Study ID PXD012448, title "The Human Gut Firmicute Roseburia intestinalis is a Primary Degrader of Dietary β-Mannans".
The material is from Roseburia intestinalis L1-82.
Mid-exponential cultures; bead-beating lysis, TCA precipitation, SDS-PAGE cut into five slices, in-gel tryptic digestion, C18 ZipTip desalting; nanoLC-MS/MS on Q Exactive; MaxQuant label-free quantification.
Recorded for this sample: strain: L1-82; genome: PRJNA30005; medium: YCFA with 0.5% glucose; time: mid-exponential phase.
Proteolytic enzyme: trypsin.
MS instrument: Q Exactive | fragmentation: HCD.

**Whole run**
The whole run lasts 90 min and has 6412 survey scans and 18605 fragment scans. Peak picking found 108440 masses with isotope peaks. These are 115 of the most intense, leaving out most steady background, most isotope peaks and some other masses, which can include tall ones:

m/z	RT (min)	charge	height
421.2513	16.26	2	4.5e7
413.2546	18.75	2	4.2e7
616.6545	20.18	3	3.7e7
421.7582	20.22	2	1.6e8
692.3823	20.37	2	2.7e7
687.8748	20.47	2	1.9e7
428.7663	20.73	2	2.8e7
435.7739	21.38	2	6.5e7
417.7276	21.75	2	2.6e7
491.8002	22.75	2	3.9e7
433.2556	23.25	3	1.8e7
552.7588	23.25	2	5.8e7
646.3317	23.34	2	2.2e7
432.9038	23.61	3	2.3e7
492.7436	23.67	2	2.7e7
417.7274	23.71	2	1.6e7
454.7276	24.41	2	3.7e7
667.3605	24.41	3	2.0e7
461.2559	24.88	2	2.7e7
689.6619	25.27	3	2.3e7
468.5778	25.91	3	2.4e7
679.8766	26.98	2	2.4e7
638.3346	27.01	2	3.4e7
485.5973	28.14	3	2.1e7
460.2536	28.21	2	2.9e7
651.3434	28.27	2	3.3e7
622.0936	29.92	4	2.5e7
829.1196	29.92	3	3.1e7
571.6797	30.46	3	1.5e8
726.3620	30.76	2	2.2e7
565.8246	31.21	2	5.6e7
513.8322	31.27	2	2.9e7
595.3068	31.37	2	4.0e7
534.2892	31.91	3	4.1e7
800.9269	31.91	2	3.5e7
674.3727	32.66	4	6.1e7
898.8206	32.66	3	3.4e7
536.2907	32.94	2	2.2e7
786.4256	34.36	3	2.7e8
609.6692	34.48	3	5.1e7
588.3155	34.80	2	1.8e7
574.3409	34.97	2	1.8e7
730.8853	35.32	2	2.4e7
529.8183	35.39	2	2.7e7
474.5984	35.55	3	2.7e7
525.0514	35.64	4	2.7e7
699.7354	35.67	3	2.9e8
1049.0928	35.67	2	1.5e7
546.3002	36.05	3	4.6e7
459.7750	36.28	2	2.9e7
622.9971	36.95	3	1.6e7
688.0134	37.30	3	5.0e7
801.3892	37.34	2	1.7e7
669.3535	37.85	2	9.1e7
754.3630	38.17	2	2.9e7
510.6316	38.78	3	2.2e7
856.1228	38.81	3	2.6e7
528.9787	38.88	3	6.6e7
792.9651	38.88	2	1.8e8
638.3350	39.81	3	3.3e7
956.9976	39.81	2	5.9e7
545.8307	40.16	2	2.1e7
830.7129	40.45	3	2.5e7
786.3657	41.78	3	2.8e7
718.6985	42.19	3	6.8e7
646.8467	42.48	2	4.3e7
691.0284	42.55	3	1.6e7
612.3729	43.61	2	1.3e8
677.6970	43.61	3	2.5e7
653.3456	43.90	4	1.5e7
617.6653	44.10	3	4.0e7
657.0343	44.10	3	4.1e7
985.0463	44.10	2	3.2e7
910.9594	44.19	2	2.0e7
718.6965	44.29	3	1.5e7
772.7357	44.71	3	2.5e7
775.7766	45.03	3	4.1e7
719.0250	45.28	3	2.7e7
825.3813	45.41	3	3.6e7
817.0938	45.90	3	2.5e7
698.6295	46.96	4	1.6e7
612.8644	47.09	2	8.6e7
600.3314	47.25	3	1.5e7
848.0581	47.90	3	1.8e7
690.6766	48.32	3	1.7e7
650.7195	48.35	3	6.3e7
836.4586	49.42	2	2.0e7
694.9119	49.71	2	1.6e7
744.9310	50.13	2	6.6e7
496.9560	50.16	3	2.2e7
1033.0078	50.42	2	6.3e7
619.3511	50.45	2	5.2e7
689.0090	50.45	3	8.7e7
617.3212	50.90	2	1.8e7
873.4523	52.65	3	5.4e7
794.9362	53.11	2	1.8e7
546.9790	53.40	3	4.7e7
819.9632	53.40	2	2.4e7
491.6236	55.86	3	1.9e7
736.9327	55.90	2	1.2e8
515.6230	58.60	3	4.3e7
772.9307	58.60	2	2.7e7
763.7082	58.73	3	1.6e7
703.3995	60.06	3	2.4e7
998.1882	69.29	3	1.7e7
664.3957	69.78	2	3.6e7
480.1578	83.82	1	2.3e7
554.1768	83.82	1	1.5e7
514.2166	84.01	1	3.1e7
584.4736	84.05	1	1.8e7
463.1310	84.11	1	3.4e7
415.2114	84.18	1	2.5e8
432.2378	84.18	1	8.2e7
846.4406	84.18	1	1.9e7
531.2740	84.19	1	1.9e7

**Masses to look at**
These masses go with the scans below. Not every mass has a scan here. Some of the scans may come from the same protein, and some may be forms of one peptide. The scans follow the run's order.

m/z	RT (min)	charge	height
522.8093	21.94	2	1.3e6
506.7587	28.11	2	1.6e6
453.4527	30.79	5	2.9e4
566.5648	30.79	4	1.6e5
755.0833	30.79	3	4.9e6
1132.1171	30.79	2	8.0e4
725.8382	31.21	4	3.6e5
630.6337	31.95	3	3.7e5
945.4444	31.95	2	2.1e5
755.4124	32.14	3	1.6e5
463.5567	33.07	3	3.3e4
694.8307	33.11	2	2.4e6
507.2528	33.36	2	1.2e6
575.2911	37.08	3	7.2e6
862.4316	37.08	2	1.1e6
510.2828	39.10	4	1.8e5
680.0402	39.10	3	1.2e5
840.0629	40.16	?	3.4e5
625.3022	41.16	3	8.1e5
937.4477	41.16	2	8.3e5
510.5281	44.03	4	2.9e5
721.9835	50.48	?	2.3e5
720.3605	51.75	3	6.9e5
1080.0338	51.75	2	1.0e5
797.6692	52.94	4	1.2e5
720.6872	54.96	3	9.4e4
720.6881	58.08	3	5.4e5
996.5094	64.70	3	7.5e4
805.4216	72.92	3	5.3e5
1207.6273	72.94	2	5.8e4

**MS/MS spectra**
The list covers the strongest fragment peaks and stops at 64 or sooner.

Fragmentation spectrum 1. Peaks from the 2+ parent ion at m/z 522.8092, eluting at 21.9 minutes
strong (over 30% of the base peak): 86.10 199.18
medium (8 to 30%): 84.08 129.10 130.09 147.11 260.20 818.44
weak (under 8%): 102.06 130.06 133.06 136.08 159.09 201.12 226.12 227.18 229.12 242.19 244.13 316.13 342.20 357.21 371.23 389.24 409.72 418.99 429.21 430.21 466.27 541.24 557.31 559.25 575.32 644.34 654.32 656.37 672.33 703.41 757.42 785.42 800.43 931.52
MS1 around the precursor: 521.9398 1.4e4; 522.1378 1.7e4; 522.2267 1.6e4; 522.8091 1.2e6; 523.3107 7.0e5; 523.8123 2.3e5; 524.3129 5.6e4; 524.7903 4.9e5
Peptide call: LIDKWEIK [very high, 99%]
From: Glucokinase (ROSINTL182_06685, C7G9V5)
Labelled peaks:
86.10: L/I immonium
199.18: a(2)
818.44: y(6)
129.10: y(1)-H2O
147.11: y(1)
84.08: K-NH3 immonium
260.20: y(2)
130.09: y(1)-NH3
575.32: y(4)
227.18: b(2)
559.25: DKWE internal
244.13: DK internal
785.42: b(6)
466.27: y(7)^2
931.52: y(7)
703.41: y(5)
316.13: WE internal
409.72: y(6)^2
371.23: y(3)-H2O
389.24: y(3)
429.21: WEI internal
430.21: DKW internal
342.20: b(3)
557.31: y(4)-H2O
357.21: IDK internal
242.19: y(2)-H2O
656.37: b(5)
800.43: y(6)-H2O
229.12: ID internal
102.06: E immonium
159.09: W immonium
201.12: ID-CO internal
757.42: a(6)

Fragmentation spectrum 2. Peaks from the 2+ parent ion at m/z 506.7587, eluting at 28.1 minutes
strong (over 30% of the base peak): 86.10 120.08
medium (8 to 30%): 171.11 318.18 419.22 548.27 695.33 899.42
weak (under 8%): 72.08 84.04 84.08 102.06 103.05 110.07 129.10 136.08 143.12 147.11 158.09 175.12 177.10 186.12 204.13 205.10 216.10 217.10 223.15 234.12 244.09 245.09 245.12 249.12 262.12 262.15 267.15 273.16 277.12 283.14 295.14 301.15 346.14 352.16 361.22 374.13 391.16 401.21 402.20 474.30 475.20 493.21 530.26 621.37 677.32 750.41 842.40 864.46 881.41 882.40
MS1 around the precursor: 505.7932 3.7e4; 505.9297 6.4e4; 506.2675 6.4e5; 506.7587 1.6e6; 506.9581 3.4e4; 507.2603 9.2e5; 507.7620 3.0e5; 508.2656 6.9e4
Peptide call: IGFFETNGK [very high, 99%]
From: Glucokinase (ROSINTL182_06685, C7G9V5)
Labelled peaks:
120.08: F immonium
86.10: L/I immonium
899.42: y(8)
695.33: b(6)
171.11: b(2)
548.27: y(5)
419.22: y(4)
318.18: b(3)
267.15: FF-CO internal
204.13: y(2)
143.12: a(2)
129.10: y(1)-H2O
842.40: y(7)
84.08: K-NH3 immonium
277.12: FE internal
530.26: y(5)-H2O
177.10: GF-CO internal
402.20: y(4)-NH3
301.15: y(3)-NH3
295.14: FF internal
205.10: GF internal
147.11: y(1)
249.12: FE-CO internal
102.06: E immonium
352.16: GFF internal
216.10: TN internal
882.40: y(8)-NH3
677.32: b(6)-H2O
84.04: E-H2O immonium
401.21: y(4)-H2O
186.12: y(2)-H2O
881.41: y(8)-H2O
Likely co-fragmented peptide: FNEFIVSR (2+), giving y(1) 175.12, b(2) 262.12, y(2) 262.15, y(3) 361.22, b(3) 391.16, y(4) 474.30, y(5) 621.37, y(6) 750.41, y(7) 864.46

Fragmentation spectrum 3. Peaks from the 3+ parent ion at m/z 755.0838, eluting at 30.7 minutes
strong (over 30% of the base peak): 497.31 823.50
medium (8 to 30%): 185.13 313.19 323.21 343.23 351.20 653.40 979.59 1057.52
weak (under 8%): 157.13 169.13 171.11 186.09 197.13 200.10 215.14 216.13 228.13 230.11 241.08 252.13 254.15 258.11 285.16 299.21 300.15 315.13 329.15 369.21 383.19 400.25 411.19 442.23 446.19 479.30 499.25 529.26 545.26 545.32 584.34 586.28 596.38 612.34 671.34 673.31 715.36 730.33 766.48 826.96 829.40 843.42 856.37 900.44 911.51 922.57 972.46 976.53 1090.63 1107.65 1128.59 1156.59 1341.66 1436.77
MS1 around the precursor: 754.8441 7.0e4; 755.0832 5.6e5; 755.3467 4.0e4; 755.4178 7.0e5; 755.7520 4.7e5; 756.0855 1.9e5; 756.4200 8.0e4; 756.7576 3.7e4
Peptide call: LAQEGISKDDVQGVGIGVPGPVK [very high, 99%]
From: Glucokinase (ROSINTL182_06685, C7G9V5)
Labelled peaks:
497.31: y(5)
823.50: y(9)
653.40: y(7)
979.59: y(11)
351.20: VPGP internal
313.19: b(3)
1057.52: b(10)
343.23: y(3)
185.13: b(2)
157.13: a(2)
766.48: y(8)
258.11: QE internal
400.25: y(4)
1156.59: b(11)
596.38: y(6)
200.10: AQ internal
922.57: y(10)
499.25: b(5)
612.34: b(6)
216.13: SK internal
169.13: VP-CO internal
442.23: b(4)
1107.65: y(12)
228.13: VQ internal
285.16: VQG internal
671.34: b(13)^2
529.26: b(10)^2
315.13: QEG internal
329.15: AQE internal
1090.63: y(12)-NH3
186.09: QG internal
171.11: GI internal
1341.66: b(13)
584.34: a(6)
230.11: QE-CO internal
911.51: y(19)^2
252.13: PGP internal
197.13: VP internal
300.15: EGI internal
446.19: SKDD internal
1436.77: y(15)
1128.59: a(11)
254.15: GVP internal

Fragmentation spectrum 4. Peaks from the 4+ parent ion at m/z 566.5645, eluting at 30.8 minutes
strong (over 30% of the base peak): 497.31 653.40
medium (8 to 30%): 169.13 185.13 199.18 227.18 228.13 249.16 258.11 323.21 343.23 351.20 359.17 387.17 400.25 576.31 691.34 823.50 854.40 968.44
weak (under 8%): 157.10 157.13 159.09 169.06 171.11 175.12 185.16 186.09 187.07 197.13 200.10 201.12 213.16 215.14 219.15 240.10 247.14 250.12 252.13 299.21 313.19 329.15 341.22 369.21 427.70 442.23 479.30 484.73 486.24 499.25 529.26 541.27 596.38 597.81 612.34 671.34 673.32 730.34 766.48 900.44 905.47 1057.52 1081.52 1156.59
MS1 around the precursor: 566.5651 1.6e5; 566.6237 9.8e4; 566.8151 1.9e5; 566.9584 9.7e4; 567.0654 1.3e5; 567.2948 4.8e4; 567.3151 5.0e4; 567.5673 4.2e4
Same neutral mass as scan 3, in a different charge state and at about the same time. Recurring here: that scan's b(13)^2, y(3), y(4), y(5), y(6), y(7), y(8) and y(9).
Peptide call: LAQEGISKDDVQGVGIGVPGPVK [very high, 99%]
From: Glucokinase (ROSINTL182_06685, C7G9V5)
Labelled peaks:
497.31: y(5)
653.40: y(7)
823.50: y(9)
249.16: y(5)^2
351.20: VPGP internal
343.23: y(3)
400.25: y(4)
258.11: QE internal
228.13: VQ internal
185.13: b(2)
169.13: VP-CO internal
157.13: a(2)
171.11: GI internal
1057.52: b(10)
313.19: b(3)
529.26: b(10)^2
671.34: b(13)^2
187.07: EG internal
499.25: b(5)
596.38: y(6)
200.10: AQ internal
612.34: b(6)
442.23: b(4)
240.10: QE-H2O internal
1156.59: b(11)
766.48: y(8)
201.12: IS internal
197.13: VP internal
169.06: EG-H2O internal
252.13: PGP internal
186.09: QG internal
329.15: AQE internal
157.10: GV internal

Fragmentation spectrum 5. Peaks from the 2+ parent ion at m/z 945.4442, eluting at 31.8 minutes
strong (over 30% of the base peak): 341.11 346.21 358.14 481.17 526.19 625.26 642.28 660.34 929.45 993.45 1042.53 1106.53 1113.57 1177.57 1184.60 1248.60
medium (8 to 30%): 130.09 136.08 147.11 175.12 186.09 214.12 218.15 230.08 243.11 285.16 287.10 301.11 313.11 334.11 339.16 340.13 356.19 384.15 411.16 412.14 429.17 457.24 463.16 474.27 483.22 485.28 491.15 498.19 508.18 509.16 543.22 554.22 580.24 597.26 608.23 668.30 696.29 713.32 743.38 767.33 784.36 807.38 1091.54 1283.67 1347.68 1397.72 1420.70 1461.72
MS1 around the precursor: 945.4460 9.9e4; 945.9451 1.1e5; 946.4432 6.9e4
Peptide call: AGNDANVAALGEM(+15.99)WQGAAK [very high, 99%]
From: Glucokinase (ROSINTL182_06685, C7G9V5)
Labelled peaks:
1248.60: y(12)
993.45: y(9)
1184.60: y(12)-CH4SO
1177.57: y(11)
346.21: y(4)
929.45: y(9)-CH4SO
358.14: b(4)
625.26: b(7)-NH3
526.19: b(6)-NH3
1106.53: y(10)
642.28: b(7)
1113.57: y(11)-CH4SO
1042.53: y(10)-CH4SO
341.11: b(4)-NH3
660.34: y(6)
474.27: y(5)
1283.67: y(13)-CH4SO
429.17: b(5)
301.11: NDA internal
287.10: GND internal
1347.68: y(13)
412.14: b(5)-NH3
285.16: ANV internal
457.24: y(5)-NH3
696.29: b(8)-NH3
218.15: y(2)
230.08: ND internal
743.38: y(7)-CH4SO
340.13: b(4)-H2O
147.11: y(1)
767.33: b(9)-NH3
1461.72: y(14)
1397.72: y(14)-CH4SO
543.22: b(6)
807.38: y(7)
713.32: b(8)
243.11: b(3)
186.09: AN internal
214.12: NV internal
356.19: ANVA internal
411.16: b(5)-H2O
130.09: y(1)-NH3
334.11: GEM(+15.99) internal
784.36: b(9)

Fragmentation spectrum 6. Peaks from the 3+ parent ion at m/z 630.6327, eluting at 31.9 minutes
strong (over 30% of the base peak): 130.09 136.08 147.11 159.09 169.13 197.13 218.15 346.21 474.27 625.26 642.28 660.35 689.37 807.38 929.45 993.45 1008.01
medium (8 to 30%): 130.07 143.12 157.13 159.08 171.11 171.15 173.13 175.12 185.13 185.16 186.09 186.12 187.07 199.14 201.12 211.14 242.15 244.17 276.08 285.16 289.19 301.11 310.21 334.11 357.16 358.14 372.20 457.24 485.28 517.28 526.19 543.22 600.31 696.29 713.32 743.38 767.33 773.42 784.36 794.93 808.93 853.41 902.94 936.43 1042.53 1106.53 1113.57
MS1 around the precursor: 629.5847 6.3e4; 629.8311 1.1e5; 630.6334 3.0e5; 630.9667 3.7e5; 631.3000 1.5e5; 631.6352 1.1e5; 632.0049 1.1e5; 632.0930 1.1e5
The same neutral mass as scan 5, in a different charge state and at about the same time. Recurring here: scan 5's y(1), y(2), y(4), y(5), y(6), y(7), y(9) and y(10).
Peptide call: AGNDANVAALGEM(+15.99)WQGAAK [very high, 99%]
From: Glucokinase (ROSINTL182_06685, C7G9V5)
Labelled peaks:
346.21: y(4)
993.45: y(9)
147.11: y(1)
929.45: y(9)-CH4SO
660.35: y(6)
218.15: y(2)
159.09: W immonium
130.09: y(1)-NH3
642.28: b(7)
625.26: b(7)-NH3
474.27: y(5)
807.38: y(7)
526.19: b(6)-NH3
784.36: b(9)
767.33: b(9)-NH3
171.11: VA internal
334.11: GEM(+15.99) internal
187.07: DA internal
457.24: y(5)-NH3
143.12: VA-CO internal
696.29: b(8)-NH3
743.38: y(7)-CH4SO
543.22: b(6)
713.32: b(8)
157.13: AL-CO internal
285.16: ANV internal
159.08: DA-CO internal
186.09: AN internal
936.43: y(8)
242.15: VAA internal
201.12: y(2)-NH3
1113.57: y(11)-CH4SO
1042.53: y(10)-CH4SO
301.11: NDA internal
1106.53: y(10)
289.19: y(3)
358.14: b(4)
185.13: AL internal

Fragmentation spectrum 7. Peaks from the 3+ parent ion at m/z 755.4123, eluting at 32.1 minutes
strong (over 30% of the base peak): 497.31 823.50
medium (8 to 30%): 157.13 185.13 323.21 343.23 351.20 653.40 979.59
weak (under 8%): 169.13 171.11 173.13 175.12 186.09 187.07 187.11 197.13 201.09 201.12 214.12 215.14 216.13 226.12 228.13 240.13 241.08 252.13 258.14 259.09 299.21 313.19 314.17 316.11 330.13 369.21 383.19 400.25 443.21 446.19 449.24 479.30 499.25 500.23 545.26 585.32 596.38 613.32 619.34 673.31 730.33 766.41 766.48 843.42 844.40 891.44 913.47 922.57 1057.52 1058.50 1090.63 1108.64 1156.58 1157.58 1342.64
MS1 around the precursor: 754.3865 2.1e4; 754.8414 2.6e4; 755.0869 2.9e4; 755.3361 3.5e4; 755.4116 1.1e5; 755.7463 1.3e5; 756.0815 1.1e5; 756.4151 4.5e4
Relative to scan 3, this peptide measures about 0.99 Da heavier. The peaks in common include that scan's y(4), y(5), y(6), y(7), y(8), y(9), y(10) and y(11). Shifted by that mass: scan 3's b(3) to 314.17, b(4) to 443.21, b(5) to 500.23, b(6) to 613.32, b(10) to 1058.50.
Peptide call: LAQ(+0.98)EGISKDDVQGVGIGVPGPVK [high, 90%]; or LAQEGISKDDVQ(+0.98)GVGIGVPGPVK [very low, 5%]
From: Glucokinase (ROSINTL182_06685, C7G9V5)
Labelled peaks (best match):
497.31: y(5)
823.50: y(9)
653.40: y(7)
185.13: b(2)
979.59: y(11)
351.20: VPGP internal
157.13: a(2)
343.23: y(3)
766.48: y(8)
400.25: y(4)
1058.50: b(10)
169.13: VP-CO internal
1157.58: b(11)
314.17: b(3)
201.09: AQ(+0.98) internal
596.38: y(6)
1342.64: b(13)
216.13: SK internal
171.11: GI internal
252.13: PGP internal
922.57: y(10)
228.13: VQ internal
187.07: EG internal
197.13: VP internal
186.09: QG internal
259.09: Q(+0.98)E internal
201.12: IS internal
500.23: b(5)
214.12: GVG internal
240.13: GIS-H2O internal
241.08: Q(+0.98)E-H2O internal
330.13: AQ(+0.98)E internal
1090.63: y(12)-NH3
585.32: a(6)
316.11: Q(+0.98)EG internal
443.21: b(4)
173.13: IS-CO internal
613.32: b(6)
258.14: GIS internal
446.19: SKDD internal

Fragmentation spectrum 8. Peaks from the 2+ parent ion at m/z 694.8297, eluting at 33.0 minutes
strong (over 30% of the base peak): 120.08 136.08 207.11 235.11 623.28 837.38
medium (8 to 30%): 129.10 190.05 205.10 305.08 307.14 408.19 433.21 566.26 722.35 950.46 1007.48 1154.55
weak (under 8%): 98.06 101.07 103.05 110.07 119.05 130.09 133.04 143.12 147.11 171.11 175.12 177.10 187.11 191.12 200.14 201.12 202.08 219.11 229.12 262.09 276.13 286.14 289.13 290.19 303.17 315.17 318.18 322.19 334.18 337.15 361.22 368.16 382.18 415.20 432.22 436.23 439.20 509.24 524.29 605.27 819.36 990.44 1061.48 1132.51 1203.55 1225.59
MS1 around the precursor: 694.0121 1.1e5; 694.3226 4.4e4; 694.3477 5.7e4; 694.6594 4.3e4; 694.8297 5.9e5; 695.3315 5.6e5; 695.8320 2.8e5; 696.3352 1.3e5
Peptide call: YAFGIDVGGTTC(+57.02)K [very high, 99%]
From: Glucokinase (ROSINTL182_06685, C7G9V5)
Labelled peaks:
136.08: Y immonium
120.08: F immonium
207.11: a(2)
235.11: b(2)
837.38: y(8)
623.28: y(6)
1007.48: y(10)
722.35: y(7)
307.14: y(2)
1154.55: y(11)
129.10: y(1)-H2O
408.19: y(3)
205.10: FG internal
433.21: FGID internal
950.46: y(9)
566.26: y(5)
276.13: AFG internal
439.20: b(4)
147.11: y(1)
191.12: AF-CO internal
143.12: GI-CO internal
219.11: AF internal
286.14: GID internal
201.12: ID-CO internal
509.24: y(4)
229.12: ID internal
1225.59: y(12)
130.09: y(1)-NH3
133.04: C(cam) immonium
318.18: FGI internal
382.18: b(3)
177.10: FG-CO internal
819.36: y(8)-H2O
289.13: y(2)-H2O
171.11: GI internal
262.09: TC(+57.02) internal
605.27: y(6)-H2O
315.17: VGGT internal

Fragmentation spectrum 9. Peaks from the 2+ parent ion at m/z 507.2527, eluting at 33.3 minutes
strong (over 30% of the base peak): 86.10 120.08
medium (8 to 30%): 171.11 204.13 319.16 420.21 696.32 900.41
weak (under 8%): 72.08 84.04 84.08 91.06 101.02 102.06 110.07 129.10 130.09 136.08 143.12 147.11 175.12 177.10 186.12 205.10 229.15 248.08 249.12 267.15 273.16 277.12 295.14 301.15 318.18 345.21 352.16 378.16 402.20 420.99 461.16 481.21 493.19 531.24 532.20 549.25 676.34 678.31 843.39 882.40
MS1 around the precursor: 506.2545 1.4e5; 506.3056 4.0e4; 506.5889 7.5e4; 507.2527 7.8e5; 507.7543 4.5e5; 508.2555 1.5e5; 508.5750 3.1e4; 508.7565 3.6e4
Against scan 2, this peptide measures about 0.99 Da heavier. Recurring here: scan 2's b(2), b(3), y(1) and y(2). Shifted by that mass: that scan's y(4) to 420.21, y(5) to 549.25, y(7) to 843.39, y(8) to 900.41.
Peptide call: IGFFETN(+0.98)GK [very high, 99%]
From: Glucokinase (ROSINTL182_06685, C7G9V5)
Labelled peaks:
86.10: L/I immonium
120.08: F immonium
204.13: y(2)
319.16: y(3)
420.21: y(4)
900.41: y(8)
171.11: b(2)
696.32: y(6)
549.25: y(5)
129.10: y(1)-H2O
84.08: K-NH3 immonium
267.15: FF-CO internal
143.12: a(2)
843.39: y(7)
277.12: FE internal
147.11: y(1)
531.24: y(5)-H2O
177.10: GF-CO internal
402.20: y(4)-H2O
205.10: GF internal
130.09: y(1)-NH3
102.06: E immonium
84.04: E-H2O immonium
318.18: b(3)
295.14: FF internal
882.40: y(8)-H2O
352.16: GFF internal
678.31: y(6)-H2O
301.15: y(3)-H2O
186.12: y(2)-H2O
493.19: FETN(+0.98) internal
481.21: GFFE internal
249.12: FE-CO internal
378.16: FET internal

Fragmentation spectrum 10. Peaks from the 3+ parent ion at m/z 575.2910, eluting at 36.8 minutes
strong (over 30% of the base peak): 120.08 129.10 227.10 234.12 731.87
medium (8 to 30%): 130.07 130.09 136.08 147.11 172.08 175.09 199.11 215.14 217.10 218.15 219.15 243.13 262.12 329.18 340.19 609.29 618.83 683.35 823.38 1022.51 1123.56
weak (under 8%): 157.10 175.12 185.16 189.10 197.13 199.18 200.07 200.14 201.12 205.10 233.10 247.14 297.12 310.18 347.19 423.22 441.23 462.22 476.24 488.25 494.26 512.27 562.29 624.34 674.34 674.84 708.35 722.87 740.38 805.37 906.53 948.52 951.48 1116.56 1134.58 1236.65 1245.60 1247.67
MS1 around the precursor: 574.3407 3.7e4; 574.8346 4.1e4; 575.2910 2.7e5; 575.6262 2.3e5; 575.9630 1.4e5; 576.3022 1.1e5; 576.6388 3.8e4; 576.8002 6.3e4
Peptide call: NFPELTAKDVFDEAK [very high, 99%]
From: Glucokinase (ROSINTL182_06685, C7G9V5)
Labelled peaks:
234.12: a(2)
120.08: F immonium
227.10: PE internal
129.10: y(1)-H2O
731.87: y(13)^2
218.15: y(2)
199.11: PE-CO internal
215.14: LT internal
147.11: y(1)
823.38: y(7)
340.19: PEL internal
1123.56: y(10)
219.15: VF-CO internal
609.29: y(5)
243.13: EL internal
1022.51: y(9)
130.09: y(1)-NH3
618.83: y(11)^2
262.12: b(2)
683.35: y(12)^2
329.18: y(3)-H2O
347.19: y(3)
1236.65: y(11)
462.22: y(4)
488.25: y(13)^3
951.48: y(8)
200.14: y(2)-H2O
197.13: LT-H2O internal
708.35: y(6)
562.29: y(10)^2
512.27: PELTA internal
674.84: y(12)-H2O^2 isotope
674.34: y(12)-H2O^2
247.14: VF internal
201.12: y(2)-NH3
722.87: y(13)-H2O^2
441.23: PELT internal
805.37: y(7)-H2O
476.24: y(8)^2

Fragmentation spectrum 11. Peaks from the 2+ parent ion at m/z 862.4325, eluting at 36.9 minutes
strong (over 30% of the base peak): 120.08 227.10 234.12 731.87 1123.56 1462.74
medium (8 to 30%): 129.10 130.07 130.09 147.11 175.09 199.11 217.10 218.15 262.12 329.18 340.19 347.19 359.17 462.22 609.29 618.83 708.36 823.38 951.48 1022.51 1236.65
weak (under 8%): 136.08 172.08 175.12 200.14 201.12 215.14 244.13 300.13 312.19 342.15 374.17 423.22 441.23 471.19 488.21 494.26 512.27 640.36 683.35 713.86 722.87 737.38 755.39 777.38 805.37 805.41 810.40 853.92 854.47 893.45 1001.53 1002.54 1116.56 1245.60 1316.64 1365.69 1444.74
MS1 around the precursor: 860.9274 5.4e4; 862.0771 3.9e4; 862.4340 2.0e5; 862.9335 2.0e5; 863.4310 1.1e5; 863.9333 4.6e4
The same neutral mass as scan 10, at another charge and at about the same time. The peaks in common include that scan's y(7), y(8), y(9), y(10), y(11), y(11)^2, y(12)^2 and y(13)^2.
Peptide call: NFPELTAKDVFDEAK [very high, 99%]
From: Glucokinase (ROSINTL182_06685, C7G9V5)
Labelled peaks:
234.12: a(2)
731.87: y(13)^2
227.10: PE internal
120.08: F immonium
1462.74: y(13)
1123.56: y(10)
129.10: y(1)-H2O
218.15: y(2)
340.19: PEL internal
147.11: y(1)
199.11: PE-CO internal
1022.51: y(9)
262.12: b(2)
823.38: y(7)
1236.65: y(11)
951.48: y(8)
347.19: y(3)
618.83: y(11)^2
329.18: y(3)-H2O
708.36: y(6)
462.22: y(4)
609.29: y(5)
130.09: y(1)-NH3
359.17: b(3)
441.23: PELT internal
200.14: y(2)-H2O
1365.69: y(12)
722.87: y(13)-H2O^2
512.27: PELTA internal
683.35: y(12)^2
215.14: LT internal
805.41: y(14)^2
471.19: b(4)-NH3
201.12: y(2)-NH3
1444.74: y(13)-H2O
374.17: FPE internal
488.21: b(4)
244.13: KD internal
640.36: PELTAK internal
853.92: p-NH3^2
805.37: y(7)-H2O
342.15: b(3)-NH3

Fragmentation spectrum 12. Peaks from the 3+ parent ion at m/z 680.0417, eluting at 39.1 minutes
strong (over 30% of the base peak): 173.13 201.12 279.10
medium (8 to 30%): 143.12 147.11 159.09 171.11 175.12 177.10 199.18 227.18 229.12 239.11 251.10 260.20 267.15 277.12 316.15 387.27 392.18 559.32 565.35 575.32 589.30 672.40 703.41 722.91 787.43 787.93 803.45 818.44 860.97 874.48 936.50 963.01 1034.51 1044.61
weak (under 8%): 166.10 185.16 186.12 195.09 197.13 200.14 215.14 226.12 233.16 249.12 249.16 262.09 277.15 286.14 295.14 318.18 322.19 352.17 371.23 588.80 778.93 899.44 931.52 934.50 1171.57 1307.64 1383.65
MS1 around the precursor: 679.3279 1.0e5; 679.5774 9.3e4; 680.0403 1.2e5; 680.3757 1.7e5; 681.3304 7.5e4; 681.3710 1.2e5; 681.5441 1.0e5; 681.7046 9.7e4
Against scan 1, this peptide measures about 993.50 Da heavier. Shared peaks include that scan's y(1), y(2), y(4), y(5), y(6) and y(7). Shifted by that mass, divided by the ion's charge: that scan's y(7)^2 to 963.01 (y(16)^2 here).
Peptide call: IGFFETNGKLIDKWEIK [very high, 99%]
From: Glucokinase (ROSINTL182_06685, C7G9V5)
Labelled peaks:
143.12: a(2)
171.11: b(2)
260.20: y(2)
963.01: y(16)^2
147.11: y(1)
860.97: y(14)^2
787.93: y(13)^2 isotope
703.41: y(5)
159.09: W immonium
1044.61: y(8)
818.44: y(6)
575.32: y(4)
722.91: y(12)^2
787.43: y(13)^2
318.18: b(3)
934.50: y(15)^2
352.17: GFF internal
371.23: y(3)-H2O
931.52: y(7)

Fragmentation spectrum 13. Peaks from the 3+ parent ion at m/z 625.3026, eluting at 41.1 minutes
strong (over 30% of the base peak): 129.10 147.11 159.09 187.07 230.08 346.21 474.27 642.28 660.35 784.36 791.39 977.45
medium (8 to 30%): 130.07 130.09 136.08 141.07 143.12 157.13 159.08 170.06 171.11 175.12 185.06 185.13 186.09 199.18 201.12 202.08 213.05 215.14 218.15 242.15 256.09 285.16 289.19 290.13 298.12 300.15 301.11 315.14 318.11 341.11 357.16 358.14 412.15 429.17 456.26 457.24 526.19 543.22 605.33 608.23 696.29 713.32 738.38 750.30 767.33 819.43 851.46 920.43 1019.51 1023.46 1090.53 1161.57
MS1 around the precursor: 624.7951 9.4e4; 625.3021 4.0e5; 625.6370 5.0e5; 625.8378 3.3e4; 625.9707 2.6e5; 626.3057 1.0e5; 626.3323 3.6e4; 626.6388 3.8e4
Against scan 5, this peptide measures about 15.99 Da lighter. Shared peaks include scan 5's b(7), b(8), b(9), y(1), y(2), y(4), y(5) and y(6). Shifted by that mass: that scan's y(7) to 791.39, y(9) to 977.45, y(10) to 1090.53, y(11) to 1161.57.
Peptide call: AGNDANVAALGEMWQGAAK [very high, 99%]
From: Glucokinase (ROSINTL182_06685, C7G9V5)
Labelled peaks:
977.45: y(9)
660.35: y(6)
346.21: y(4)
159.09: W immonium
791.39: y(7)
230.08: ND internal
474.27: y(5)
129.10: y(1)-H2O
784.36: b(9)
642.28: b(7)
147.11: y(1)
187.07: DA internal
218.15: y(2)
457.24: y(5)-NH3
526.19: b(6)-NH3
696.29: b(8)-NH3
713.32: b(8)
767.33: b(9)-NH3
920.43: y(8)
543.22: b(6)
301.11: NDA internal
130.09: y(1)-NH3
171.11: VA internal
1090.53: y(10)
358.14: b(4)
186.09: AN internal
1161.57: y(11)
157.13: AL-CO internal
315.14: WQ internal
300.15: LGE internal
159.08: DA-CO internal
285.16: ANV internal
143.12: VA-CO internal
289.19: y(3)
201.12: y(2)-NH3
202.08: ND-CO internal
429.17: b(5)
412.15: b(5)-NH3
318.11: GEM internal
185.13: AL internal
242.15: VAA internal
341.11: b(4)-NH3

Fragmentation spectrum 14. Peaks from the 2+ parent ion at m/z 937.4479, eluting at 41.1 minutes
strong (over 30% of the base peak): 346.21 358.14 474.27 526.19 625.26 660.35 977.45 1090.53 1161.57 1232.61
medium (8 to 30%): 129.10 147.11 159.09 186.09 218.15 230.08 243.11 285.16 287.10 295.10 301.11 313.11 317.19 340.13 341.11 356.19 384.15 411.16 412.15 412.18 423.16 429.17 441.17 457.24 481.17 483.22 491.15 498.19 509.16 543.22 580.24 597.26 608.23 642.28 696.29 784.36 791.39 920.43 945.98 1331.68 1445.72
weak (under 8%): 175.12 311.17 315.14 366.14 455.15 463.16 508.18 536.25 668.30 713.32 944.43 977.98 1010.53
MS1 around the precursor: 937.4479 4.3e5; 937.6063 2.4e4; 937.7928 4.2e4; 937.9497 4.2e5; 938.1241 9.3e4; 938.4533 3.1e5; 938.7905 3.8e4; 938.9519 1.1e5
The same neutral mass as scan 13, in a different charge state and at about the same time. Shared peaks include scan 13's y(4), y(5), y(6), y(7), y(8), y(9), y(10) and y(11).
Peptide call: AGNDANVAALGEMWQGAAK [very high, 99%]
From: Glucokinase (ROSINTL182_06685, C7G9V5)
Labelled peaks:
1232.61: y(12)
977.45: y(9)
1161.57: y(11)
346.21: y(4)
1090.53: y(10)
526.19: b(6)-NH3
660.35: y(6)
358.14: b(4)
625.26: b(7)-NH3
474.27: y(5)
1331.68: y(13)
341.11: b(4)-NH3
1445.72: y(14)
791.39: y(7)
642.28: b(7)
457.24: y(5)-NH3
340.13: b(4)-H2O
429.17: b(5)
129.10: y(1)-H2O
412.15: b(5)-NH3
301.11: NDA internal
218.15: y(2)
287.10: GND internal
696.29: b(8)-NH3
243.11: b(3)
543.22: b(6)
920.43: y(8)
285.16: ANV internal
147.11: y(1)
230.08: ND internal
159.09: W immonium
186.09: AN internal
356.19: ANVA internal
411.16: b(5)-H2O
784.36: b(9)
713.32: b(8)
315.14: WQ internal

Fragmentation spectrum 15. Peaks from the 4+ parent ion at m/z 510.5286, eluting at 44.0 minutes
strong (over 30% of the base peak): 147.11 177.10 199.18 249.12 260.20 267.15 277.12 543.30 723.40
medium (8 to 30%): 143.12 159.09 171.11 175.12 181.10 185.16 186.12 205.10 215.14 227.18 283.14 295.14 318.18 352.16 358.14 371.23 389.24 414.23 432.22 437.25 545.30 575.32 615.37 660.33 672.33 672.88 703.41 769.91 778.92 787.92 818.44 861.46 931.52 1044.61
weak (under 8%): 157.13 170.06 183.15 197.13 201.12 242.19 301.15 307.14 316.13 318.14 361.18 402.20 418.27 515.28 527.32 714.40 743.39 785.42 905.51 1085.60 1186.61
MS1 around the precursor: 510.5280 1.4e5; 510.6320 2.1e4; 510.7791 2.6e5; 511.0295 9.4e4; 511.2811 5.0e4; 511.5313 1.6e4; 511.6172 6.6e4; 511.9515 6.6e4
Relative to scan 12, this peptide measures about 0.98 Da heavier. Shared peaks include that scan's b(3), y(1), y(2), y(4), y(5), y(6), y(7) and y(8). Shifted by that mass, divided by the ion's charge: scan 12's y(12)^2 to 723.40, y(13)^2 to 787.92, y(14)^2 to 861.46.
Peptide call: IGFFETN(+0.98)GKLIDKWEIK [very high, 99%]
From: Glucokinase (ROSINTL182_06685, C7G9V5)
Labelled peaks:
260.20: y(2)
147.11: y(1)
723.40: y(12)^2
615.37: y(10)^2
171.11: b(2)
818.44: y(6)
660.33: b(12)-NH3^2
1044.61: y(8)
575.32: y(4)
672.88: y(11)^2
703.41: y(5)
931.52: y(7)
861.46: y(14)^2
787.92: y(13)^2
159.09: W immonium
414.23: N(+0.98)GKL internal
778.92: y(13)-H2O^2
352.16: GFF internal
143.12: a(2)
371.23: y(3)-H2O
318.18: b(3)
389.24: y(3)
301.15: N(+0.98)GK internal
714.40: y(12)-H2O^2
402.20: TN(+0.98)GK internal
242.19: y(2)-H2O

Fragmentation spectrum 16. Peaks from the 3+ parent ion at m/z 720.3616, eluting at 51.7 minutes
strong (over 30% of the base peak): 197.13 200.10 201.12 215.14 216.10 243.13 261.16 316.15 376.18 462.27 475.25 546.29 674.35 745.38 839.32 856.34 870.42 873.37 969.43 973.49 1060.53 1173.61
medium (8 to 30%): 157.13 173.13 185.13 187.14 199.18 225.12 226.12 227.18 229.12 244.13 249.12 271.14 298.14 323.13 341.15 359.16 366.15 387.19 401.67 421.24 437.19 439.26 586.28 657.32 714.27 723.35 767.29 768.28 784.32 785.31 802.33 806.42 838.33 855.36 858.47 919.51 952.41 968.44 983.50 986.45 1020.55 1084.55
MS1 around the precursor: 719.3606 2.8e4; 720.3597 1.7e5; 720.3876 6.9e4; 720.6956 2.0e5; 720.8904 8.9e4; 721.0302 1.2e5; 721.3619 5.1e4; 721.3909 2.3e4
Peptide call: TNTENNGAAILSDIAQAVDNK [very high, 99%]
From: Glucokinase (ROSINTL182_06685, C7G9V5)
Labelled peaks:
745.38: y(7)
261.16: y(2)
376.18: y(3)
1060.53: y(10)
546.29: y(5)
856.34: b(9)-NH3
873.37: b(9)
475.25: y(4)
316.15: LSD internal
216.10: b(2)
1173.61: y(11)
200.10: AQ internal
674.35: y(6)
973.49: y(9)
201.12: LS internal
969.43: b(10)-NH3
271.14: AQA internal
657.32: y(6)-NH3
858.47: y(8)
855.36: b(9)-H2O
986.45: b(10)
298.14: LSD-H2O internal
785.31: b(8)-NH3
199.18: IL-CO internal
227.18: IL internal
185.13: AI internal
244.13: y(2)-NH3
157.13: AI-CO internal
387.19: SDIA internal
802.33: b(8)
714.27: b(7)-NH3
359.16: y(3)-NH3
229.12: DI internal
784.32: b(8)-H2O
968.44: b(10)-H2O
173.13: LS-CO internal
Likely co-fragmented peptide: ELLTLFNM(+15.99)PFAK (2+), giving b(2) 243.13, y(4) 462.27, y(6) 723.35, y(7) 870.42, y(8) 983.50, y(9) 1084.55

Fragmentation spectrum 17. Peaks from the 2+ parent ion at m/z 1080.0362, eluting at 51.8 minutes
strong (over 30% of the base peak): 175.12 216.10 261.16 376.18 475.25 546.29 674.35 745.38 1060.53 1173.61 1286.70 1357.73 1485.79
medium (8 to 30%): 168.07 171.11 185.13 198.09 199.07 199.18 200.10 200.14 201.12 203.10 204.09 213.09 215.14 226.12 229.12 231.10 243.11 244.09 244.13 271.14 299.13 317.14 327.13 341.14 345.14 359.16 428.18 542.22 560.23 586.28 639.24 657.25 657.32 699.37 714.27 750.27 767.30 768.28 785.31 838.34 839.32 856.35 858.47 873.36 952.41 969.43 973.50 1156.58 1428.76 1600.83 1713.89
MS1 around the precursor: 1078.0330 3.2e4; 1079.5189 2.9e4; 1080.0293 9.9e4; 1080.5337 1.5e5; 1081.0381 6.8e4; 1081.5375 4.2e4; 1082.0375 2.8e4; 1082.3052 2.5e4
Same neutral mass as scan 16, in a different charge state and at about the same time. Recurring here: scan 16's y(4), y(5), y(6), y(7), y(8), y(9), y(10) and y(11).
Peptide call: TNTENNGAAILSDIAQAVDNK [very high, 99%]
From: Glucokinase (ROSINTL182_06685, C7G9V5)
Labelled peaks:
1173.61: y(11)
376.18: y(3)
1060.53: y(10)
546.29: y(5)
1357.73: y(13)
745.38: y(7)
261.16: y(2)
216.10: b(2)
1286.70: y(12)
475.25: y(4)
674.35: y(6)
1485.79: y(15)
299.13: b(3)-H2O
858.47: y(8)
317.14: b(3)
973.50: y(9)
201.12: LS internal
200.10: AQ internal
271.14: AQA internal
1428.76: y(14)
856.35: b(9)-NH3
657.32: y(6)-NH3
785.31: b(8)-NH3
714.27: b(7)-NH3
969.43: b(10)-NH3
213.09: TE-H2O internal
244.13: y(2)-NH3
231.10: TE internal
1713.89: y(17)
428.18: b(4)-H2O
244.09: EN internal
657.25: b(6)-NH3
359.16: y(3)-NH3
185.13: AI internal
542.22: b(5)-H2O
229.12: DI internal
327.13: NTE-H2O internal
1156.58: y(11)-NH3
873.36: b(9)
171.11: AV internal
198.09: b(2)-H2O
345.14: NTE internal
203.10: TE-CO internal
199.07: b(2)-NH3
560.23: b(5)
243.11: NGA internal

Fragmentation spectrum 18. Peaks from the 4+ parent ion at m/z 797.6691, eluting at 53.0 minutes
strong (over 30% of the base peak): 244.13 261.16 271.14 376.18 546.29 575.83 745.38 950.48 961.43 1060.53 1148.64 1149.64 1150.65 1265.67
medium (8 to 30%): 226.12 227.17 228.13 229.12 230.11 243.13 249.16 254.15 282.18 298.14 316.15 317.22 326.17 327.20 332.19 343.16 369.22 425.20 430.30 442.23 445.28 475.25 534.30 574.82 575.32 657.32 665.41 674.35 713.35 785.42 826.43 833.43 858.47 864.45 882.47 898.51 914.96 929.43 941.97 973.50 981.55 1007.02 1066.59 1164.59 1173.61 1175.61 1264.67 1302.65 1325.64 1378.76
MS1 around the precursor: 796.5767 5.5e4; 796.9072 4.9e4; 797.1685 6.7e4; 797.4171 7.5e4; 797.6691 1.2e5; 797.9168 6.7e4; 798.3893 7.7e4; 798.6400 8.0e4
Peptide call: LIDKWEIKTNTENN(+0.98)GAAILSDIAQAVDNK selected as M+2 [moderate, 65%]; or LIDKWEIKTNTEN(+0.98)NGAAILSDIAQAVDNK selected as M+2 [very low, 15%]; or LIDKWEIKTN(+0.98)TENNGAAILSDIAQAVDNK selected as M+2 [very low, 10%]
From: Glucokinase (ROSINTL182_06685, C7G9V5)
Labelled peaks (best match):
745.38: y(7)
950.48: b(17)^2
546.29: y(5)
261.16: y(2)
271.14: AQA internal
1060.53: y(10)
376.18: y(3)
244.13: y(2)-NH3
914.96: b(16)^2
298.14: LSD-H2O internal
1164.59: b(21)^2
475.25: y(4)
898.51: b(7)
1007.02: b(18)^2
674.35: y(6)
227.17: b(2)
973.50: y(9)
316.15: LSD internal
858.47: y(8)
657.32: y(6)-NH3
785.42: b(6)
941.97: b(17)-NH3^2
1173.61: y(11)

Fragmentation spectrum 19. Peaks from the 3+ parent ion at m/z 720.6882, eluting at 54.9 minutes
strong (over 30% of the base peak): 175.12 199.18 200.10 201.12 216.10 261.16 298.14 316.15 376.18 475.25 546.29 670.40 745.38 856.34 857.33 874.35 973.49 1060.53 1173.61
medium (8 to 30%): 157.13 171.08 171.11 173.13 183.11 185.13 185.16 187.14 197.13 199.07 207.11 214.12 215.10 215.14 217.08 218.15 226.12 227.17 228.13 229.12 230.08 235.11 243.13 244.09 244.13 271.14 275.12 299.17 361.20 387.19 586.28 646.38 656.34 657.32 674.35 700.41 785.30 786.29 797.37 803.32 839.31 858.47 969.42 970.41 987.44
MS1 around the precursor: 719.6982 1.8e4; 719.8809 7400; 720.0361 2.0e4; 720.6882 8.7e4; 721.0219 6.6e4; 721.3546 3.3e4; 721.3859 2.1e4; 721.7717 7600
Against scan 16, this peptide measures about 0.98 Da heavier. Recurring here: that scan's y(4), y(5), y(6), y(7), y(8), y(9), y(10) and y(11). Moved by the same mass: that scan's b(8) to 803.32, b(9) to 874.35, b(10) to 987.44.
Peptide call: TNTENN(+0.98)GAAILSDIAQAVDNK [moderate, 75%]; or TNTEN(+0.98)NGAAILSDIAQAVDNK [very low, 15%]
From: Glucokinase (ROSINTL182_06685, C7G9V5)
Labelled peaks (best match):
745.38: y(7)
1060.53: y(10)
376.18: y(3)
261.16: y(2)
201.12: LS internal
874.35: b(9)
546.29: y(5)
857.33: b(9)-NH3
316.15: LSD internal
216.10: b(2)
475.25: y(4)
973.49: y(9)
200.10: AQ internal
856.34: b(9)-H2O
199.18: IL-CO internal
298.14: LSD-H2O internal
1173.61: y(11)
674.35: y(6)
271.14: AQA internal
803.32: b(8)
858.47: y(8)
657.32: y(6)-NH3
970.41: b(10)-NH3
227.17: IL internal
987.44: b(10)
229.12: DI internal
244.09: EN internal
173.13: LS-CO internal
786.29: b(8)-NH3
387.19: SDIA internal
185.13: AI internal
230.08: NN(+0.98) internal
183.11: LS-H2O internal
157.13: AI-CO internal
244.13: y(2)-NH3
969.42: b(10)-H2O
171.11: AV internal
199.07: b(2)-NH3
785.30: b(8)-H2O
299.17: QAV internal
215.10: VD internal
656.34: y(6)-H2O

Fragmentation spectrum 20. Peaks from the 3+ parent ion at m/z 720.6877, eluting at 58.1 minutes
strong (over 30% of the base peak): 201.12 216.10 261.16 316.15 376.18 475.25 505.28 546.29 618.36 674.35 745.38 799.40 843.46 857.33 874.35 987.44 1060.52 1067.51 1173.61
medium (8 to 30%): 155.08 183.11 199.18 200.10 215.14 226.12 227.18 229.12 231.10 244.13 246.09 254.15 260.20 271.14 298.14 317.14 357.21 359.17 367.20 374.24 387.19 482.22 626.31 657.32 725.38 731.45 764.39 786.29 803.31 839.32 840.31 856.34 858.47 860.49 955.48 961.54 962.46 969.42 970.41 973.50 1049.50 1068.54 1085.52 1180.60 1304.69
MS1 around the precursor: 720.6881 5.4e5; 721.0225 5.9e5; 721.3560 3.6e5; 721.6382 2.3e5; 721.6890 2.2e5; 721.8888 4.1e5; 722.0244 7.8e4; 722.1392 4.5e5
Against scan 16, the neutral mass is about 0.98 Da heavier. Recurring here: scan 16's y(4), y(5), y(6), y(7), y(8), y(9), y(10) and y(11). Moved by the same mass: that scan's b(8) to 803.31, b(9) to 874.35, b(10) to 987.44.
Peptide call: TNTENN(+0.98)GAAILSDIAQAVDNK [moderate, 80%]; or TNTEN(+0.98)NGAAILSDIAQAVDNK [very low, 15%]
From: Glucokinase (ROSINTL182_06685, C7G9V5)
Labelled peaks (best match):
745.38: y(7)
261.16: y(2)
1060.52: y(10)
376.18: y(3)
546.29: y(5)
874.35: b(9)
475.25: y(4)
857.33: b(9)-NH3
201.12: LS internal
316.15: LSD internal
216.10: b(2)
674.35: y(6)
987.44: b(10)
1173.61: y(11)
858.47: y(8)
973.50: y(9)
856.34: b(9)-H2O
200.10: AQ internal
271.14: AQA internal
970.41: b(10)-NH3
298.14: LSD-H2O internal
657.32: y(6)-NH3
229.12: DI internal
803.31: b(8)
244.13: y(2)-NH3
955.48: y(9)-H2O
969.42: b(10)-H2O
786.29: b(8)-NH3
199.18: IL-CO internal
231.10: TE internal
183.11: LS-H2O internal
317.14: b(3)
227.18: IL internal
387.19: SDIA internal

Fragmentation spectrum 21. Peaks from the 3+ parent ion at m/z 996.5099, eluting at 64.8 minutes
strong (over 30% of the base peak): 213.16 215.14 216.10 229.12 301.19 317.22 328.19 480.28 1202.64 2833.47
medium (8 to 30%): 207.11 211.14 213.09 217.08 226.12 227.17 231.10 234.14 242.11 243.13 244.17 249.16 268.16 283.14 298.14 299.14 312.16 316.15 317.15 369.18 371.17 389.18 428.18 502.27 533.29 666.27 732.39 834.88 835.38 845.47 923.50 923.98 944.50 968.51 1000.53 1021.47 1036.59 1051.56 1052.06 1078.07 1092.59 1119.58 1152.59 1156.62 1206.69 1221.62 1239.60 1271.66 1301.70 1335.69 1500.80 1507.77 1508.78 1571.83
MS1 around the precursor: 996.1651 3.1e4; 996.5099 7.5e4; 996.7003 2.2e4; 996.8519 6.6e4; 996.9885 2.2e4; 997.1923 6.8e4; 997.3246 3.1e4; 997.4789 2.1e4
Peptide call: TNTENN(+0.98)GAAILSDIAQAVDNKLAQEGISK selected as M+1 [moderate, 70%]; or TNTEN(+0.98)NGAAILSDIAQAVDNKLAQEGISK selected as M+1 [very low, 15%]; or TNTENNGAAILSDIAQAVDNKLAQEGISK selected as M+2 [very low, 10%]
From: Glucokinase (ROSINTL182_06685, C7G9V5)
Labelled peaks (best match):
216.10: b(2)
1202.64: y(11)
1000.53: y(19)^2
299.14: b(3)-H2O
1092.59: y(21)^2
234.14: y(2)
732.39: y(7)
1571.83: y(15)
316.15: LSD internal
317.15: b(3)
1301.70: y(12)
298.14: LSD-H2O internal
1500.80: y(14)
845.47: y(8)
533.29: y(5)
1156.62: y(23)^2
1335.69: y(26)^2
428.18: b(4)-H2O

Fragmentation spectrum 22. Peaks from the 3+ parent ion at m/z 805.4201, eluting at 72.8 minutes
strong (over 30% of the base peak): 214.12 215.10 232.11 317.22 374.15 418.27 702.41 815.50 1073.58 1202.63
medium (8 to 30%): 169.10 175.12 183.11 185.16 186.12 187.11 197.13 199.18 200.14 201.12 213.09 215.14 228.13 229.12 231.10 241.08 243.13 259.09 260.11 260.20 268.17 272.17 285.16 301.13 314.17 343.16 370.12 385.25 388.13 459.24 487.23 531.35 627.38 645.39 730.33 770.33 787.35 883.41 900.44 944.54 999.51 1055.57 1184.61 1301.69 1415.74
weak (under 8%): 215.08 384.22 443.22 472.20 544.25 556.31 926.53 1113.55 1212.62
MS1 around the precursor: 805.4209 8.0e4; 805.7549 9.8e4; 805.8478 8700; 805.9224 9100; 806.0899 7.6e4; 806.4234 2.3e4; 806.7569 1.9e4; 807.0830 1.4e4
Peptide call: C(+57.02)VNLGWGIVNVEEELGNLTGLK [very high, 99%]
From: Glucokinase (ROSINTL182_06685, C7G9V5)
Labelled peaks:
702.41: y(7)
214.12: VN internal
1202.63: y(11)
232.11: a(2)
374.15: b(3)
418.27: y(4)
815.50: y(8)
1073.58: y(10)
317.22: y(3)
260.11: b(2)
787.35: b(7)
944.54: y(9)
186.12: VN-CO internal
229.12: VE internal
259.09: EE internal
900.44: b(8)
241.08: EE-H2O internal
201.12: y(4)-NH3^2
883.41: b(8)-NH3
645.39: y(6)
770.33: b(7)-NH3
285.16: NLG internal
531.35: y(5)
487.23: b(4)
343.16: NVE internal
730.33: b(6)
1415.74: y(13)
228.13: NL internal
1184.61: y(11)-H2O
215.14: LT internal
231.10: EE-CO internal
388.13: EEE internal
260.20: y(2)
243.13: EL internal
370.12: EEE-H2O internal
627.38: y(6)-H2O
1055.57: y(10)-H2O
200.14: NL-CO internal
301.13: GWG internal
1301.69: y(12)
999.51: b(9)
459.24: a(4)
197.13: LT-H2O internal
544.25: b(5)
384.22: VNLG internal
472.20: NVEE internal
926.53: y(9)-H2O
1212.62: b(11)
1113.55: b(10)

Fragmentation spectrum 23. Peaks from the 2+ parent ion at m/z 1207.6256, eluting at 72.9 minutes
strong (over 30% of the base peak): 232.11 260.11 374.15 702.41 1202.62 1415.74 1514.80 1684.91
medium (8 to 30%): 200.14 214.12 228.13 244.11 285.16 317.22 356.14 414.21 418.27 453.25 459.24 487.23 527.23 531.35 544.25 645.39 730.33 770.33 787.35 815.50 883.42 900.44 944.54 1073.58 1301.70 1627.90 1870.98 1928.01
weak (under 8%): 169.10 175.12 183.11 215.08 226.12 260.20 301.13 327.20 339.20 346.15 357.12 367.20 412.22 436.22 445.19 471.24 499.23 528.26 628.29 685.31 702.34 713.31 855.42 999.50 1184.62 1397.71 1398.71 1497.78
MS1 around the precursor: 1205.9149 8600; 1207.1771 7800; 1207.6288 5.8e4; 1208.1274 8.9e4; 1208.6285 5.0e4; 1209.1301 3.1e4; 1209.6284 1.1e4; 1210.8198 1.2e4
Same neutral mass as scan 22, in a different charge state and at about the same time. Recurring here: that scan's y(6), y(7), y(8), y(9), y(10), y(11), y(12) and y(13).
Peptide call: C(+57.02)VNLGWGIVNVEEELGNLTGLK [very high, 99%]
From: Glucokinase (ROSINTL182_06685, C7G9V5)
Labelled peaks:
374.15: b(3)
232.11: a(2)
1684.91: y(16)
1514.80: y(14)
260.11: b(2)
1415.74: y(13)
1202.62: y(11)
702.41: y(7)
1928.01: y(18)
418.27: y(4)
487.23: b(4)
228.13: NL internal
285.16: NLG internal
815.50: y(8)
1073.58: y(10)
944.54: y(9)
317.22: y(3)
1301.70: y(12)
531.35: y(5)
770.33: b(7)-NH3
1870.98: y(17)
787.35: b(7)
214.12: VN internal
544.25: b(5)
200.14: NL-CO internal
1627.90: y(15)
883.42: b(8)-NH3
730.33: b(6)
244.11: GW internal
527.23: b(5)-NH3
459.24: a(4)
645.39: y(6)
356.14: b(3)-H2O
414.21: LGWG internal
900.44: b(8)
713.31: b(6)-NH3
301.13: GWG internal
327.20: VNL internal
357.12: b(3)-NH3
1184.62: y(11)-H2O
1497.78: y(14)-NH3
1398.71: y(13)-NH3
260.20: y(2)
471.24: NLGW internal
346.15: a(3)
702.34: a(6)
999.50: b(9)

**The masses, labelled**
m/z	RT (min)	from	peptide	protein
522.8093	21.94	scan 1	LIDKWEIK	Glucokinase (C7G9V5)
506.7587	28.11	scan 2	IGFFETNGK	Glucokinase (C7G9V5)
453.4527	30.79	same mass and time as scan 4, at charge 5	LAQEGISKDDVQGVGIGVPGPVK	Glucokinase (C7G9V5)
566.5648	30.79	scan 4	LAQEGISKDDVQGVGIGVPGPVK	Glucokinase (C7G9V5)
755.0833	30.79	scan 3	LAQEGISKDDVQGVGIGVPGPVK	Glucokinase (C7G9V5)
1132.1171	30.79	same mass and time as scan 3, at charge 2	LAQEGISKDDVQGVGIGVPGPVK	Glucokinase (C7G9V5)
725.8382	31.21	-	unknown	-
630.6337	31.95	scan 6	AGNDANVAALGEM(+15.99)WQGAAK	Glucokinase (C7G9V5)
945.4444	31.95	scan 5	AGNDANVAALGEM(+15.99)WQGAAK	Glucokinase (C7G9V5)
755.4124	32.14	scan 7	LAQ(+0.98)EGISKDDVQGVGIGVPGPVK (site uncertain)	Glucokinase (C7G9V5)
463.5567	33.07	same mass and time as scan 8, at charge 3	YAFGIDVGGTTC(+57.02)K	Glucokinase (C7G9V5)
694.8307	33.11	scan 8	YAFGIDVGGTTC(+57.02)K	Glucokinase (C7G9V5)
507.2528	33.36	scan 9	IGFFETN(+0.98)GK	Glucokinase (C7G9V5)
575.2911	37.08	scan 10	NFPELTAKDVFDEAK	Glucokinase (C7G9V5)
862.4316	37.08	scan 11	NFPELTAKDVFDEAK	Glucokinase (C7G9V5)
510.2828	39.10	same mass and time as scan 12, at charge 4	IGFFETNGKLIDKWEIK	Glucokinase (C7G9V5)
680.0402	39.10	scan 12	IGFFETNGKLIDKWEIK	Glucokinase (C7G9V5)
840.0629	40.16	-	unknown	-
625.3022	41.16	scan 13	AGNDANVAALGEMWQGAAK	Glucokinase (C7G9V5)
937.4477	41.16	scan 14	AGNDANVAALGEMWQGAAK	Glucokinase (C7G9V5)
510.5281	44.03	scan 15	IGFFETN(+0.98)GKLIDKWEIK	Glucokinase (C7G9V5)
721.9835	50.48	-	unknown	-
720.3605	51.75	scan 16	TNTENNGAAILSDIAQAVDNK	Glucokinase (C7G9V5)
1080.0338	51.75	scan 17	TNTENNGAAILSDIAQAVDNK	Glucokinase (C7G9V5)
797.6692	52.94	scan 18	LIDKWEIKTNTENN(+0.98)GAAILSDIAQAVDNK selected as M+2 (uncertain)	Glucokinase (C7G9V5)
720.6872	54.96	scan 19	TNTENN(+0.98)GAAILSDIAQAVDNK (site uncertain)	Glucokinase (C7G9V5)
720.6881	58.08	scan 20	TNTENN(+0.98)GAAILSDIAQAVDNK (site uncertain)	Glucokinase (C7G9V5)
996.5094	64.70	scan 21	TNTENN(+0.98)GAAILSDIAQAVDNKLAQEGISK selected as M+1 (uncertain)	Glucokinase (C7G9V5)
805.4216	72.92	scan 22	C(+57.02)VNLGWGIVNVEEELGNLTGLK	Glucokinase (C7G9V5)
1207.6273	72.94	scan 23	C(+57.02)VNLGWGIVNVEEELGNLTGLK	Glucokinase (C7G9V5)

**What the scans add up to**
- Scans 1, 2, 3, 4, 5, 6, 7, 8, 9, 10, 11, 12, 13, 14, 15, 16, 17, 18, 19, 20, 21, 22 and 23: 11 peptides of Glucokinase (ROSINTL182_06685, C7G9V5). These scans cover residues 23-96, 104-125, 128-146 and 230-244 of its 331 residues.